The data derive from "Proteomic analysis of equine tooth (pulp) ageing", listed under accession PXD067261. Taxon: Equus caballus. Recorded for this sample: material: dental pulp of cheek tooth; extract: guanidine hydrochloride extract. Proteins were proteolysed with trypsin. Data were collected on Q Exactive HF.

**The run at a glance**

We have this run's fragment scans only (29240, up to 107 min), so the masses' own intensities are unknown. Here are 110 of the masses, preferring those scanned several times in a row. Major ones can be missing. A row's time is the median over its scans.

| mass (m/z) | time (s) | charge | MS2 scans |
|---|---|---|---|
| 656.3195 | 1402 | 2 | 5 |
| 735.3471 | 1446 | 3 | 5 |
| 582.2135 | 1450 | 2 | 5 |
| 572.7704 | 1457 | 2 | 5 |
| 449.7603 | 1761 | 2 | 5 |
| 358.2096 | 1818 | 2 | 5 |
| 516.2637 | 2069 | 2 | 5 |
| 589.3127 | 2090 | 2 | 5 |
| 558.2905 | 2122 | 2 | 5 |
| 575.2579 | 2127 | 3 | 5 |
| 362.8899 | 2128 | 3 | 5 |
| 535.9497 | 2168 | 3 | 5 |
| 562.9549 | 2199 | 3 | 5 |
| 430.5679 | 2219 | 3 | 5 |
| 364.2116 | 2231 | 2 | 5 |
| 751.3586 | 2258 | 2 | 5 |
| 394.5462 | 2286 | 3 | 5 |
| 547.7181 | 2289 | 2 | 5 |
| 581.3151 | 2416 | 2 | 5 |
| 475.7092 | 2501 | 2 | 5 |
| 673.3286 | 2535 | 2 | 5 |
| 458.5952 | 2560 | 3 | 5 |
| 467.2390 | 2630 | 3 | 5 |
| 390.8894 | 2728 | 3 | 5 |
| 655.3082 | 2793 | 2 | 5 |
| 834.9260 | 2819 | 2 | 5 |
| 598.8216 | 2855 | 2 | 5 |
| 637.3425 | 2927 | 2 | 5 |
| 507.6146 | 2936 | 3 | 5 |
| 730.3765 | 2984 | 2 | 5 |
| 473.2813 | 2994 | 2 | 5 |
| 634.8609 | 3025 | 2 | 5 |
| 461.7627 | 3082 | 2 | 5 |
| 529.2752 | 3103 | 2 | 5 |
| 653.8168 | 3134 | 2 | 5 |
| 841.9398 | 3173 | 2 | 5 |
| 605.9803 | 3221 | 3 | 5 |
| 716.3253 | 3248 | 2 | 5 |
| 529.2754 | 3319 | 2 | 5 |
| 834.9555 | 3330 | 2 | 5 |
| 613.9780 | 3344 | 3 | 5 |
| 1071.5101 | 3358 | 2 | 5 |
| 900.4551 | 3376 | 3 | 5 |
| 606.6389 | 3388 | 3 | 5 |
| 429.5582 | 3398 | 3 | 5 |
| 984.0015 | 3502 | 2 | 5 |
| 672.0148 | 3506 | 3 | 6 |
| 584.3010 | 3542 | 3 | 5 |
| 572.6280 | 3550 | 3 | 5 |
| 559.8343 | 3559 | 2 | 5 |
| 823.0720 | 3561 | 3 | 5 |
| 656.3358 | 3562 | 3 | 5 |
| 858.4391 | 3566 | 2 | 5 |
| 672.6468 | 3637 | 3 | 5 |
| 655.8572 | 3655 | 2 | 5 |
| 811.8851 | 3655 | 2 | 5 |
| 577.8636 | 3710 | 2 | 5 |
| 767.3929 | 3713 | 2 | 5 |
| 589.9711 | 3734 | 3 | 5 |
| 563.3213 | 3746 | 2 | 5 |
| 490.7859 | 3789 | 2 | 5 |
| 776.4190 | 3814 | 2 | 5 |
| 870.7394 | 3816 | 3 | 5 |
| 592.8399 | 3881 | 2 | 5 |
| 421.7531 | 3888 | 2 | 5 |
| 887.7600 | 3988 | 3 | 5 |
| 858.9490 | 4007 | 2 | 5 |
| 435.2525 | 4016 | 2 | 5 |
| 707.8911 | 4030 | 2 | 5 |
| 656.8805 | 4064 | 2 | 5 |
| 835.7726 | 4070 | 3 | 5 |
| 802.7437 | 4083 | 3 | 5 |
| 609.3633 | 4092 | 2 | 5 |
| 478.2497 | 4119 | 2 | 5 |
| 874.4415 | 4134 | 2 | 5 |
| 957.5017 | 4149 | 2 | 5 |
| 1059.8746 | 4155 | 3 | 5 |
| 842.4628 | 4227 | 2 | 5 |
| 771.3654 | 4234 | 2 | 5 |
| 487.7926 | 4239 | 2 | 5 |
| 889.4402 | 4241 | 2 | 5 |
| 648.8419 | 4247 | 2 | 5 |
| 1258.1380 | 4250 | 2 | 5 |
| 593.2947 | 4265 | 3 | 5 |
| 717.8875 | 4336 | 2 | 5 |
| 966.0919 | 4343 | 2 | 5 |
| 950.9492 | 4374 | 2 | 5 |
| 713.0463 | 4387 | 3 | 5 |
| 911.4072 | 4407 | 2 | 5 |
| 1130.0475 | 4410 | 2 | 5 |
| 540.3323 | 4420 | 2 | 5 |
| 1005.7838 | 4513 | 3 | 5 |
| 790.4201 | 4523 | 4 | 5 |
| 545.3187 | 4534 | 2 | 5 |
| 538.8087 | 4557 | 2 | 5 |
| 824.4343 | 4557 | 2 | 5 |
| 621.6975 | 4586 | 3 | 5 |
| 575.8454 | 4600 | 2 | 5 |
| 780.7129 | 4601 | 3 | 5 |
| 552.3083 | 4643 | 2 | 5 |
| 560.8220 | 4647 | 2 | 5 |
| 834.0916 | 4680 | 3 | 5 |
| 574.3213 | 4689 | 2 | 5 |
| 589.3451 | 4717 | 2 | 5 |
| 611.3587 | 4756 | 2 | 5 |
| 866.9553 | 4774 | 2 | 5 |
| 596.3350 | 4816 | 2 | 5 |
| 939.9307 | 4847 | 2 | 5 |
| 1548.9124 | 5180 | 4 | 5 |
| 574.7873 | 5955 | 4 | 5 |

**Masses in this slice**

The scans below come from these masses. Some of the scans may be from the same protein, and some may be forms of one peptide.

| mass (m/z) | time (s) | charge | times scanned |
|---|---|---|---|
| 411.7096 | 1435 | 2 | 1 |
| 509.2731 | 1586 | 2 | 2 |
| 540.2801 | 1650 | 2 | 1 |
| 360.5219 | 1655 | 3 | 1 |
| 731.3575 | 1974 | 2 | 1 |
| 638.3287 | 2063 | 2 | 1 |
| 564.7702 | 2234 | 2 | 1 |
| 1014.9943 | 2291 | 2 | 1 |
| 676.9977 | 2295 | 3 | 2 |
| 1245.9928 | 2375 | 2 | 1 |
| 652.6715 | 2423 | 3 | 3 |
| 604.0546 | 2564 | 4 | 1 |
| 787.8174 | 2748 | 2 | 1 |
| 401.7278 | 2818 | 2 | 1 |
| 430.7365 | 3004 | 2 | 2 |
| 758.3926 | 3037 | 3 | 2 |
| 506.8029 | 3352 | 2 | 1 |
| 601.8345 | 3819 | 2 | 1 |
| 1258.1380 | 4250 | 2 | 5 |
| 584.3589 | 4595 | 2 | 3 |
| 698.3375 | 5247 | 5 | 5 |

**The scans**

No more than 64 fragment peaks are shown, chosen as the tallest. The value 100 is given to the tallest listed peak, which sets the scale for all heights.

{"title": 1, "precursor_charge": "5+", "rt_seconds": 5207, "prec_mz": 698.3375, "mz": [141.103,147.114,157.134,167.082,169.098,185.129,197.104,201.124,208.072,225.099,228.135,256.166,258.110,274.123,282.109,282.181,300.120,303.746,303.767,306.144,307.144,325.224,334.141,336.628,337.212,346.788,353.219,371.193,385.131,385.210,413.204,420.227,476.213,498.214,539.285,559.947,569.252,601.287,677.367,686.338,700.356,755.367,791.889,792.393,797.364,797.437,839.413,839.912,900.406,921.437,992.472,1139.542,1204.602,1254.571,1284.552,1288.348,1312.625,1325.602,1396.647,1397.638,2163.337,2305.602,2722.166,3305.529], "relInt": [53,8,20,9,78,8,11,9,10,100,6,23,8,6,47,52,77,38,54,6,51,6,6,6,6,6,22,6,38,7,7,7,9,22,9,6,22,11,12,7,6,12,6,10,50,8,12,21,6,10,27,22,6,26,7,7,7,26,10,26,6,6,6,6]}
Putative peptide: unassigned
Seems to contain ions of: SHC[Carbamidomethyl]IAEVKEDDLPSDLPALAADFAEDKEIC[Carbamidomethyl]K (5+), giving y1 147.114, b2 225.099, y2 307.144, b3 385.131, y3 420.227, b4 498.214, b5 569.252, y5 677.367, y6 792.393, b7 797.364, y7 921.437, y8 992.472, y9 1139.542, y10 1254.571, b11 1284.552, y11 1325.602, y12 1396.647, b12 1397.638

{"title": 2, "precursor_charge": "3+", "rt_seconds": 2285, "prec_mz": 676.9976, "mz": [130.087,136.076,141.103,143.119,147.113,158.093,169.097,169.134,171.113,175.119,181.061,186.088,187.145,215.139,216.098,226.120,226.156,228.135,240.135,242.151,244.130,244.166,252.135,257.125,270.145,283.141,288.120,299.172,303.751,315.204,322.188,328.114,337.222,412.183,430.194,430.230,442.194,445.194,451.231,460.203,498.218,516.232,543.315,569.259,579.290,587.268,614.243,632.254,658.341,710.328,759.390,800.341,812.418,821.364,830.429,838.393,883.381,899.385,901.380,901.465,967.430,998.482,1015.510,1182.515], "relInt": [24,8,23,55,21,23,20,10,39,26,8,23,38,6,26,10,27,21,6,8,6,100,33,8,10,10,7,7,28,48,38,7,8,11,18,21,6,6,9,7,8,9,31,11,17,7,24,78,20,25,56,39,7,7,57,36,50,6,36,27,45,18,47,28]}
Putative peptide: GDKESDPATINAATDLDAPK 0.99
Explained peaks:
- 244.166: y2
- 632.254: b6
- 830.429: y8
- 759.390: y7
- 883.381: b9-18
- 315.204: y3
- 1015.510: y10
- 800.341: b8
- 187.145: internal TI-28
- 252.135: internal PAT-18
- 543.315: y5
- 226.156: y2-18
- 901.465: y9
- 130.087: y1-17
- 614.243: b6-18
- 158.093: internal NA-28
- 186.088: internal NA
- 141.103: internal PA-28
- 430.230: y4
- 147.113: y1
- 228.135: internal IN
- 169.097: internal PA
- 658.341: y6
- 998.482: y10-17
- 430.194: b4
- 412.183: b4-18
- 270.145: internal PAT
- 283.141: b3-18
- 451.231: y9^2+
- 257.125: internal NAA
- 812.418: y8-18
- 460.203: internal DKES
- 288.120: internal ATD
- 299.172: internal INA
- 244.130: internal DK
- 445.194: internal TDLD
- 215.139: internal TI
- 442.194: b9-18^2+
Likely interfering peptide: GISQEQMQEFR (2+), giving b2 171.113, y1 175.119, y2 322.188, y4 579.290, y5 710.328, y6 838.393, y7 967.430

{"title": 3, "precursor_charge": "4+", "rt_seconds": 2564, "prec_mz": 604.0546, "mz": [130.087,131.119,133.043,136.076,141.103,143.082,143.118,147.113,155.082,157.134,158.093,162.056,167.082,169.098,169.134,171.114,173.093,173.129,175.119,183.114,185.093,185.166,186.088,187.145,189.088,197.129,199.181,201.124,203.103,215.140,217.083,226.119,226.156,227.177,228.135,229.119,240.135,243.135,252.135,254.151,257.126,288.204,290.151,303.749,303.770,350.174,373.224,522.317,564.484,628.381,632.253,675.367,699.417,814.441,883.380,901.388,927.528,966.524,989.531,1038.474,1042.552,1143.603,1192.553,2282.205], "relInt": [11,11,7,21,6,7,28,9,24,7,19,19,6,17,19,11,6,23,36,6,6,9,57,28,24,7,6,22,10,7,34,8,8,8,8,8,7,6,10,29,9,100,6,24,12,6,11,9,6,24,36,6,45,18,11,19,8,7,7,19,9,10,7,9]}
Relative to scan 2, the neutral mass is about 384.22 Da heavier. Recurring here: scan 2's b6. Shifted by that mass: scan 2's y2 to 628.381 (y5 here), y3 to 699.417 (y6 here), y4 to 814.441 (y7 here), y5 to 927.528 (y8 here), y6 to 1042.552 (y9 here).
Putative peptide: GDKESDPATINAATDLDAPKDLR 0.90
Explained peaks:
- 288.204: y2
- 699.417: y6
- 175.119: y1
- 632.253: b6
- 628.381: y5
- 158.093: y1-17
- 901.388: b9
- 814.441: y7
- 883.380: b9-18
- 1143.603: y10
- 1042.552: y9
- 257.126: internal NAA
- 927.528: y8

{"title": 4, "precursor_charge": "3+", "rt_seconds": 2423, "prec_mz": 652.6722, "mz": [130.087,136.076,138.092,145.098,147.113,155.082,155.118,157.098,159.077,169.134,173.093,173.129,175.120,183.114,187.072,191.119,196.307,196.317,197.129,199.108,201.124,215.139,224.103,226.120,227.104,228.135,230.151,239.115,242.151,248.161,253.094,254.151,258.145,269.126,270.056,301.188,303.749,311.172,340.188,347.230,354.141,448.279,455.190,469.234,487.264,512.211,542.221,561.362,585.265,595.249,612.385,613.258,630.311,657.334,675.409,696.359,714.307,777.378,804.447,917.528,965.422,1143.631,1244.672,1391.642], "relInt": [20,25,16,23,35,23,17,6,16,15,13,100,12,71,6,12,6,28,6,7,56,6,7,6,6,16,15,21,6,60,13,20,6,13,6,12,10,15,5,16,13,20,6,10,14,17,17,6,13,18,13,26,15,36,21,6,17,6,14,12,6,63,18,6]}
Putative peptide: VTASTDHTPELENLTVTK 0.99
Explained peaks:
- 173.129: a2
- 183.114: b2-18
- 1143.631: y10
- 248.161: y2
- 201.124: b2
- 147.113: y1
- 155.082: internal TA-18
- 145.098: internal TA-28
- 239.115: internal HT
- 675.409: y6
- 448.279: y4
- 130.087: y1-17
- 254.151: b3-18
- 1244.672: y11
- 228.135: internal NL
- 347.230: y3
- 159.077: internal AS
- 230.151: y2-18
- 804.447: y7
- 354.141: internal TDH
- 253.094: internal DH
- 173.093: internal TA
- 917.528: y8
- 469.234: internal PELE
- 199.108: internal TP
- 227.104: internal PE
- 561.362: y5
- 197.129: internal LT-18
- 215.139: internal LT
- 696.359: internal PELENL
- 455.190: internal TDHT
- 340.188: internal PEL

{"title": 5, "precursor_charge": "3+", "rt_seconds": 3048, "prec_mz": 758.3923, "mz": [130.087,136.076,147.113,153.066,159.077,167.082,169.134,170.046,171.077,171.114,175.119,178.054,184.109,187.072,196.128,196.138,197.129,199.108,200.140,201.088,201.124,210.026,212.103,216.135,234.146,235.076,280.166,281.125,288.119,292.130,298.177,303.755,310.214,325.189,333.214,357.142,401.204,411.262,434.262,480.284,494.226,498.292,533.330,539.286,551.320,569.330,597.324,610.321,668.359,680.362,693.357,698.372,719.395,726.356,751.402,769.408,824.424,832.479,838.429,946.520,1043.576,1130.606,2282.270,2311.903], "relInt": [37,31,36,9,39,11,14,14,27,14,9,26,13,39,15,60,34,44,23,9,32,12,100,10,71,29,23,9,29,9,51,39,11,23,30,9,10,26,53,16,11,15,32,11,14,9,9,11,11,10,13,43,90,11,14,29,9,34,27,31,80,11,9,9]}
Putative peptide: TPVLSAEASTGESPNLGEVTVSK 0.99
Explained peaks:
- 212.103: internal PN
- 719.395: y7
- 1043.576: y10
- 234.146: y2
- 434.262: y4
- 298.177: b3
- 199.108: b2
- 698.372: b7
- 159.077: internal SA
- 187.072: internal GE
- 130.087: y1-17
- 147.113: y1
- 832.479: y8
- 197.129: internal PV
- 201.124: internal LS
- 533.330: y5
- 946.520: y9
- 333.214: y3
- 769.408: b8
- 288.119: internal SAE
- 838.429: b9-18
- 411.262: b4
- 280.166: b3-18
- 325.189: internal PNL
- 480.284: b5-18
- 498.292: b5
- 171.114: a2
- 551.320: b6-18
- 751.402: b8-18
- 169.134: internal PV-28
- 184.109: internal PN-28
- 310.214: internal PVL
- 610.321: internal PNLGEV
- 1130.606: y11
- 216.135: y2-18
- 680.362: b7-18
- 401.204: internal LSAE
- 597.324: internal PVLSAE
- 569.330: b6
- 201.088: internal AE

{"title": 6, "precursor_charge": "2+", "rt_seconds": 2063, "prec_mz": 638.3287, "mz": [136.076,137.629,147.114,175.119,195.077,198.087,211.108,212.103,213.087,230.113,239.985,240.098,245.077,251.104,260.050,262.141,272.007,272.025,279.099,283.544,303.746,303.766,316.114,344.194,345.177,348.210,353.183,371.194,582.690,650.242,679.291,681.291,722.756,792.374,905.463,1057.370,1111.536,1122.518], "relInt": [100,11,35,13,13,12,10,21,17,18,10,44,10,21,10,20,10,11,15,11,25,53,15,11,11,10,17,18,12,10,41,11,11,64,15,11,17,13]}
Putative peptide: QELILSNSEDK 0.90
Explained peaks:
- 792.374: y7
- 240.098: b2-18
- 679.291: y6
- 147.114: y1
- 262.141: y2
- 230.113: a2
- 371.194: b3
- 353.183: b3-18
- 1111.536: b10-18
- 905.463: y8

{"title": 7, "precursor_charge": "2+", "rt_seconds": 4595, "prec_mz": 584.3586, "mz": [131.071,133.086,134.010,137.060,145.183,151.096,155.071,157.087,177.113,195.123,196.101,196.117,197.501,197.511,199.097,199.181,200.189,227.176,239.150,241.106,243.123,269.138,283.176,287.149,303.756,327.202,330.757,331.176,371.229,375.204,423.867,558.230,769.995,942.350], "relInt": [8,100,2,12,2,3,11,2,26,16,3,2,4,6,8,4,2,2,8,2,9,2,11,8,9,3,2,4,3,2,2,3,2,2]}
Putative peptide: not identified

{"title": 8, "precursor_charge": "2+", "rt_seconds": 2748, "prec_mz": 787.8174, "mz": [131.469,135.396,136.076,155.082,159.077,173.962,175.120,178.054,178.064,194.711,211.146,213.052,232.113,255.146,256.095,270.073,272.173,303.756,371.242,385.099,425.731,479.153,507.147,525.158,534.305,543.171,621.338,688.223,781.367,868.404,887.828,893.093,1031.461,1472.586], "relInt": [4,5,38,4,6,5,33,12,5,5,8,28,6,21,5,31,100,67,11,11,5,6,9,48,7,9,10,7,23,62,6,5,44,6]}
Putative peptide: unassigned

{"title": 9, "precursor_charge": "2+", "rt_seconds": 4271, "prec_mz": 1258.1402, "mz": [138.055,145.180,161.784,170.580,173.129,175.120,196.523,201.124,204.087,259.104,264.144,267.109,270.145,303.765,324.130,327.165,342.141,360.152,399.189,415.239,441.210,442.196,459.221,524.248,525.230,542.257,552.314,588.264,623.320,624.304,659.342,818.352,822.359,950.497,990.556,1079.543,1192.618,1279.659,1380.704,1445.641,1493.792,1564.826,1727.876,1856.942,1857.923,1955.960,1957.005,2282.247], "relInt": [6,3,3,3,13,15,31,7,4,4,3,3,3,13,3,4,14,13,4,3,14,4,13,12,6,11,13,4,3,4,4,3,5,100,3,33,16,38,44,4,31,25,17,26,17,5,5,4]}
Putative peptide: TVSGNTVEYALTSLEPATEYTLR 0.99
Explained peaks:
- 950.497: y8
- 1380.704: y12
- 1279.659: y11
- 1079.543: y9
- 1493.792: y13
- 1856.942: y16
- 1564.826: y14
- 1727.876: y15
- 1192.618: y10
- 175.120: y1
- 441.210: b5-18
- 459.221: b5
- 173.129: a2
- 552.314: y4
- 360.152: internal SGNT
- 542.257: b6-18
- 201.124: b2
- 327.165: b4-18
- 399.189: internal EPAT
- 259.104: internal SGN
- 659.342: b7
- 442.196: b5-17
- 270.145: b3-18

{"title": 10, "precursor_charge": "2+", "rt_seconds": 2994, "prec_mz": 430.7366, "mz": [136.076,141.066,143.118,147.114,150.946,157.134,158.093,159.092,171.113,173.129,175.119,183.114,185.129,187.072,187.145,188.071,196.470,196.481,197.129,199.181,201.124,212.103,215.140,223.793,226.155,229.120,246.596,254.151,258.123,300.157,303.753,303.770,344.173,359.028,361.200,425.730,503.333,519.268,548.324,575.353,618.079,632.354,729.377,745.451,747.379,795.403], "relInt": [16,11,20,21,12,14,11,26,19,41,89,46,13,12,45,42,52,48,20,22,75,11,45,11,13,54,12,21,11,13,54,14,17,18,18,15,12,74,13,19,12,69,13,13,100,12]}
Putative peptide: LDLSAWR 0.98
Explained peaks:
- 747.379: y6
- 175.119: y1
- 201.124: a2
- 519.268: y4
- 632.354: y5
- 229.120: b2
- 159.092: imm W
- 361.200: y2
- 344.173: y2-17
- 729.377: y6-18
- 158.093: y1-17
- 258.123: internal AW

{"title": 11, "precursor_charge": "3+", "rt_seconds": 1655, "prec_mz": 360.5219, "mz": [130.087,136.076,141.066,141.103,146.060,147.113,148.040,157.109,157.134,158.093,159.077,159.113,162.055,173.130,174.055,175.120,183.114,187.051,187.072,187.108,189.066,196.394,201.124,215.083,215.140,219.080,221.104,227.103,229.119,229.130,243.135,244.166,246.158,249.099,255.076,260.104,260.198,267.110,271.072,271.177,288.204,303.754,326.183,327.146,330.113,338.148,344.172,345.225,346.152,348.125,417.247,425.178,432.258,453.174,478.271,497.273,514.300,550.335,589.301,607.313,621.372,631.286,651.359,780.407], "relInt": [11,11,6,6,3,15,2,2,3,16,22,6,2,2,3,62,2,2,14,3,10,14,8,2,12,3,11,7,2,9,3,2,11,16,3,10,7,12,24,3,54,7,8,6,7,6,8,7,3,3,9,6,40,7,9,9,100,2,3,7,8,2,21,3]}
Putative peptide: IDAEHPELR 0.99
Explained peaks:
- 514.300: y4
- 175.120: y1
- 288.204: y2
- 159.077: internal DA-28
- 651.359: y5
- 158.093: y1-17
- 249.099: internal EH-18
- 187.072: internal DA
- 267.110: internal EH
- 215.140: internal EL-28
- 497.273: y4-17
- 417.247: y3
- 326.183: y5^2+
- 201.124: a2
- 227.103: internal PE
- 453.174: internal DAEH
- 338.148: internal AEH
- 271.177: y2-17
- 243.135: internal EL
- 780.407: y6
- 157.109: y1-18
- 229.119: b2

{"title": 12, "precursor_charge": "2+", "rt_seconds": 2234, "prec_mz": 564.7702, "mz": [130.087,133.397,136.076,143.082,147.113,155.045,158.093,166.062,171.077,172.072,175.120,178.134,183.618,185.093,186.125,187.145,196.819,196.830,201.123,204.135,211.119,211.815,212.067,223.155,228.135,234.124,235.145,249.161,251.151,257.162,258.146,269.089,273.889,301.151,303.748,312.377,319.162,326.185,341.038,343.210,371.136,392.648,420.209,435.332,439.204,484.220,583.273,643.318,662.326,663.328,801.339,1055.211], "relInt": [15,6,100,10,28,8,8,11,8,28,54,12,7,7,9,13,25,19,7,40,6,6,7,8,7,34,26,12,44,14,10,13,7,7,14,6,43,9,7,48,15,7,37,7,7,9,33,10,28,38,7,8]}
Putative peptide: HLQDASGTDGK 0.80; else something unlisted 0.20
Explained peaks:
- 251.151: b2
- 319.162: y3
- 204.135: y2
- 420.209: y4
- 147.113: y1
- 130.087: y1-17
- 186.125: y2-18
- 223.155: a2
- 301.151: y3-18

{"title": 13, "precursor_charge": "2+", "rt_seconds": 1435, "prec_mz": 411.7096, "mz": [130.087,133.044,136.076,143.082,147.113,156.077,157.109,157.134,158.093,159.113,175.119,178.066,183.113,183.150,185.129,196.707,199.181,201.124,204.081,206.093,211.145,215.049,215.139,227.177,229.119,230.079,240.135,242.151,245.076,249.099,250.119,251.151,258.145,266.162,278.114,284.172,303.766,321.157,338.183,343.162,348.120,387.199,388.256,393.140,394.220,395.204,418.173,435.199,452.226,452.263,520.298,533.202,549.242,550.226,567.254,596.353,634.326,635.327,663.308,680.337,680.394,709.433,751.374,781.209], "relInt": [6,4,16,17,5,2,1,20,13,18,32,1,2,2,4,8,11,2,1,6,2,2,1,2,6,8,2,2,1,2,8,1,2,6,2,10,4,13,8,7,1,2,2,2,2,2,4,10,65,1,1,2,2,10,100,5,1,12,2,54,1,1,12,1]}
Putative peptide: AAIDNYR 0.99
Explained peaks:
- 567.254: y4
- 452.226: y3
- 680.337: y5
- 175.119: y1
- 157.134: internal AI-28
- 143.082: b2
- 136.076: imm Y
- 158.093: y1-17
- 321.157: y2-17
- 751.374: y6
- 550.226: y4-17
- 435.199: y3-17
- 338.183: y2
- 230.079: internal DN
- 250.119: internal NY-28
- 343.162: internal IDN
- 229.119: internal ID
- 185.129: internal AI
- 663.308: y5-17
- 549.242: y4-18
- 201.124: internal ID-28
- 278.114: internal NY
- 393.140: internal DNY
- 157.109: y1-18

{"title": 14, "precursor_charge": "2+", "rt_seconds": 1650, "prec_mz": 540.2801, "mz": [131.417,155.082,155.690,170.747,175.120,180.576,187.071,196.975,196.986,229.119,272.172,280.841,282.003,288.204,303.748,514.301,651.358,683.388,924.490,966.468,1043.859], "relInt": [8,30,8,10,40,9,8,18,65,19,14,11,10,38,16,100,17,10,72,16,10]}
The same neutral mass as scan 11, at another charge and at about the same time. Shared peaks include that scan's b2, y1, y2, y4 and y5.
Putative peptide: IDAEHPELR 0.99
Explained peaks:
- 514.301: y4
- 175.120: y1
- 288.204: y2
- 229.119: b2
- 651.358: y5
- 966.468: y8
- 187.071: internal DA

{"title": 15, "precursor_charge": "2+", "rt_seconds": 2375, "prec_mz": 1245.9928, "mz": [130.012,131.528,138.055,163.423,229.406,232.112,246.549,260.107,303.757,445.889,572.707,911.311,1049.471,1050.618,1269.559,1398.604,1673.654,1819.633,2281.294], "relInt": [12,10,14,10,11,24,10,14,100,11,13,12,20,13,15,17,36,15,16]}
Putative peptide: C[Carbamidomethyl]VNGQC[Carbamidomethyl]VC[Carbamidomethyl]DEGYTGEDC[Carbamidomethyl]AQLR 0.90
Explained peaks:
- 1673.654: y14
- 232.112: a2
- 1049.471: y9
- 1398.604: y12
- 1269.559: y11
- 260.107: b2

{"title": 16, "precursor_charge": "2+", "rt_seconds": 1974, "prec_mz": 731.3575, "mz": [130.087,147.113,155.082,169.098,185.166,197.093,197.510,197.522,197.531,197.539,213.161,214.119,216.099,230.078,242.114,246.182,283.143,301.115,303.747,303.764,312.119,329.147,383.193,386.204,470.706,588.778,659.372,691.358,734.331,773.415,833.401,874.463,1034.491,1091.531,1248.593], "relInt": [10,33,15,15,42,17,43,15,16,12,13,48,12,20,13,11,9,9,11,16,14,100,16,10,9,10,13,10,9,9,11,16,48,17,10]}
Putative peptide: VNDVC[Carbamidomethyl]TNGQDLVK 0.99
Explained peaks:
- 329.147: b3
- 214.119: b2
- 1034.491: y9
- 185.166: internal LV-28
- 147.113: y1
- 230.078: internal ND
- 197.093: b2-17
- 874.463: y8
- 312.119: b3-17
- 213.161: internal LV
- 659.372: y6
- 216.099: internal TN
- 246.182: y2
- 130.087: y1-17
- 1248.593: y11
- 773.415: y7
- 301.115: internal GQD

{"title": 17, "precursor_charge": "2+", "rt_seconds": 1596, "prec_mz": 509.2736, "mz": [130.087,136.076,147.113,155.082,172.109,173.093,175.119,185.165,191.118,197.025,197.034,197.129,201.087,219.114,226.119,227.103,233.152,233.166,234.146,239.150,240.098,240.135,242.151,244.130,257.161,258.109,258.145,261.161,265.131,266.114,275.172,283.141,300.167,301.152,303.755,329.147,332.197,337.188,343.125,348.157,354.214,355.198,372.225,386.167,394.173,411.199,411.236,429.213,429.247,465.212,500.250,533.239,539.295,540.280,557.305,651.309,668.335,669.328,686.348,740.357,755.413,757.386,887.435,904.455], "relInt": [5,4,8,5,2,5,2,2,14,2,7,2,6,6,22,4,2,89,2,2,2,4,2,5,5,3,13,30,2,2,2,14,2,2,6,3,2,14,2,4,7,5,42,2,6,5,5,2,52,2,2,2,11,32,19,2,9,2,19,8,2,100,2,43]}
Putative peptide: IFAEQGPQK 0.99
Explained peaks:
- 757.386: y7
- 233.166: a2
- 429.247: y4
- 904.455: y8
- 372.225: y3
- 540.280: y5-17
- 261.161: b2
- 226.119: internal PQ
- 686.348: y6
- 557.305: y5
- 191.118: internal FA-28
- 283.141: internal QGP
- 258.145: y2-17
- 668.335: y6-18
- 147.113: y1
- 740.357: y7-17
- 354.214: y3-18
- 219.114: internal FA
- 201.087: internal AE
- 257.161: y2-18
- 130.087: y1-17
- 411.199: internal QGPQ
- 155.082: internal GP
- 173.093: internal AE-28
- 355.198: y3-17
- 411.236: y4-18
- 348.157: internal FAE
- 258.109: internal EQ
- 329.147: internal AEQ
- 887.435: y8-17
- 669.328: y6-17
- 240.098: internal EQ-18
- 275.172: y2
- 386.167: internal AEQG
- 332.197: b3

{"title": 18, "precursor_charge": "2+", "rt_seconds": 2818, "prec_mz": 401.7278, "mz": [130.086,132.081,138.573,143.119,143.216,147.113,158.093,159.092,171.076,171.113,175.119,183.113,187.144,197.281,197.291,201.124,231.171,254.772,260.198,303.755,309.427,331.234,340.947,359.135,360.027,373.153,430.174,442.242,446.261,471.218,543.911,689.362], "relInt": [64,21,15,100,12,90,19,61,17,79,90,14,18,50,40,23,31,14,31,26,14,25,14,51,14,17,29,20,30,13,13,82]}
Putative peptide: LGWDALK 0.99
Explained peaks:
- 143.119: a2
- 147.113: y1
- 689.362: y6
- 171.113: b2
- 130.086: y1-17
- 159.092: imm W
- 359.135: internal GWD
- 260.198: y2
- 446.261: y4
- 430.174: internal GWDA
- 331.234: y3
- 373.153: internal WDA

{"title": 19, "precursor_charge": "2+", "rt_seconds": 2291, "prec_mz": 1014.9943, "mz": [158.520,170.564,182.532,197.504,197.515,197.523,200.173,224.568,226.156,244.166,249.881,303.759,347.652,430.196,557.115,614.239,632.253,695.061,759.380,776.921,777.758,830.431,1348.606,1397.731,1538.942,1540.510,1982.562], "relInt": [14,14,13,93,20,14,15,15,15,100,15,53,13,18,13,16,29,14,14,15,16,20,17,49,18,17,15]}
The same neutral mass as scan 2, in a different charge state and at about the same time. The peaks in common include scan 2's b4, b6, y2, y7 and y8.
Putative peptide: GDKESDPATINAATDLDAPK 0.90
Explained peaks:
- 244.166: y2
- 1397.731: y14
- 632.253: b6
- 830.431: y8
- 430.196: b4
- 614.239: b6-18
- 226.156: y2-18
- 759.380: y7

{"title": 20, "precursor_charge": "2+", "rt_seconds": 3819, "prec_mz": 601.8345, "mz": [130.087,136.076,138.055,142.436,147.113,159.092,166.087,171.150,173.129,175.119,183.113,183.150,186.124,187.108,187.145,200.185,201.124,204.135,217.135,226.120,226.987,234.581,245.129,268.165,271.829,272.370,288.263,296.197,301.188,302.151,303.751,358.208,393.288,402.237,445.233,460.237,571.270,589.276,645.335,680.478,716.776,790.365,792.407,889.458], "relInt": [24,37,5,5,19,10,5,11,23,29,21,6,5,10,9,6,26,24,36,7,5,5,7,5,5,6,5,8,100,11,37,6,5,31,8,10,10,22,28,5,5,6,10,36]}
Putative peptide: LSLPFGWTPGK 0.99
Explained peaks:
- 301.188: y3
- 217.135: internal PF-28
- 889.458: y8
- 402.237: y4
- 645.335: y6
- 201.124: b2
- 204.135: y2
- 130.087: y1-17
- 173.129: a2
- 589.276: internal PFGWT
- 183.113: b2-18
- 147.113: y1
- 302.151: internal PFG
- 187.108: y2-17
- 792.407: y7
- 159.092: imm W
- 445.233: y8^2+
- 296.197: b3-18
- 245.129: internal PF
- 186.124: y2-18

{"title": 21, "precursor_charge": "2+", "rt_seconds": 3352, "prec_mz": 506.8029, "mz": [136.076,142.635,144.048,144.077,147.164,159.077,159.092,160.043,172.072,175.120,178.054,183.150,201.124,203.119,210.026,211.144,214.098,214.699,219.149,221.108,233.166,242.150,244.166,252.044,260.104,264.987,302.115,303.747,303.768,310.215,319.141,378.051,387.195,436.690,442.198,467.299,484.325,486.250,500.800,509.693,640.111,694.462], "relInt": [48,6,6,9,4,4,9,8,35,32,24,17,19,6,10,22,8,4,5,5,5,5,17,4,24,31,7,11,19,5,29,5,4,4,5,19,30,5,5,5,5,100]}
Putative peptide: NGFPLPLVR 0.95
Explained peaks:
- 694.462: y6
- 172.072: b2
- 175.120: y1
- 484.325: y4
- 319.141: b3
- 211.144: internal PL
- 467.299: y4-17
- 183.150: internal PL-28
- 144.077: a2
- 302.115: b3-17
- 310.215: internal PLV

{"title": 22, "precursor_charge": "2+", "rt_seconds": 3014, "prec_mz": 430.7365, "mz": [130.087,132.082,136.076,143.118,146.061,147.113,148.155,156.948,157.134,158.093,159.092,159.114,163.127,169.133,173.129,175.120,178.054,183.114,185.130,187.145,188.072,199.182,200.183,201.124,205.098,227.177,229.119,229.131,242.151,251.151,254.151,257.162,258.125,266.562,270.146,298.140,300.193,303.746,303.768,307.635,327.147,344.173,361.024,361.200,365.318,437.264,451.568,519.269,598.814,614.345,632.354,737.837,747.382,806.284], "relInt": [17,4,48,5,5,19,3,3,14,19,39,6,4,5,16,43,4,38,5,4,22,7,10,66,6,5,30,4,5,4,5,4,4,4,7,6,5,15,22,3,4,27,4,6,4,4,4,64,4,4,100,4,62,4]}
The same precursor as scan 10 and at about the same time. The peaks in common include scan 10's b2, y1, y2, y4, y5 and y6.
Putative peptide: LDLSAWR 0.98
Explained peaks:
- 632.354: y5
- 201.124: a2
- 519.269: y4
- 747.382: y6
- 175.120: y1
- 159.092: imm W
- 229.119: b2
- 344.173: y2-17
- 158.093: y1-17
- 361.200: y2
- 614.345: y5-18
- 258.125: internal AW

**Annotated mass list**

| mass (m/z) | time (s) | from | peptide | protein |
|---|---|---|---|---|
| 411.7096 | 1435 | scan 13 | AAIDNYR | TNC |
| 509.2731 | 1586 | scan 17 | IFAEQGPQK | TNC |
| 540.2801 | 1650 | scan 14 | IDAEHPELR | SCRN1 |
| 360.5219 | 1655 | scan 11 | IDAEHPELR | SCRN1 |
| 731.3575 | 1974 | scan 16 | VNDVC[Carbamidomethyl]TNGQDLVK | SPTAN1 |
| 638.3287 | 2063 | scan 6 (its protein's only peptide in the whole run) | QELILSNSEDK | COPA (rests on one peptide) |
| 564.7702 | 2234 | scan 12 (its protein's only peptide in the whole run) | HLQDASGTDGK (uncertain) | GPR108, if the peptide is right (rests on one peptide) |
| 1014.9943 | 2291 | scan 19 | GDKESDPATINAATDLDAPK | TNC |
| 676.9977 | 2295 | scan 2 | GDKESDPATINAATDLDAPK | TNC |
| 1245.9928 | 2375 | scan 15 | C[Carbamidomethyl]VNGQC[Carbamidomethyl]VC[Carbamidomethyl]DEGYTGEDC[Carbamidomethyl]AQLR | TNC |
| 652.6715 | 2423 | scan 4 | VTASTDHTPELENLTVTK | TNC |
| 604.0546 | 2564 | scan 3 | GDKESDPATINAATDLDAPKDLR | TNC |
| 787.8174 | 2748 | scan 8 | unknown | - |
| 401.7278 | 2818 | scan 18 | LGWDALK | TNC |
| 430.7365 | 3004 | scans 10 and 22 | LDLSAWR | EPX |
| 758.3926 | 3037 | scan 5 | TPVLSAEASTGESPNLGEVTVSK | TNC |
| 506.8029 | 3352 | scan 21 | NGFPLPLVR | EPX |
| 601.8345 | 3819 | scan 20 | LSLPFGWTPGK | EPX |
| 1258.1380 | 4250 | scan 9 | TVSGNTVEYALTSLEPATEYTLR | TNC |
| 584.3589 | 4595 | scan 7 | unknown | - |
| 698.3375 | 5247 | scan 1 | unknown | - |

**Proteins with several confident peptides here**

- Scans 2, 3, 4, 5, 9, 13, 15, 17, 18 and 19: 9 peptides of Tenascin (TNC, A0A3Q2HD92). These scans cover residues 418-438, 918-924, 970-992, 1067-1084, 1153-1182 and 2027-2058 of its 2384 residues.
- Scans 10, 20, 21 and 22: 3 peptides of Lactoperoxidase (EPX, F6RBT1). These scans cover residues 179-189, 192-200 and 707-713 of its 715 residues.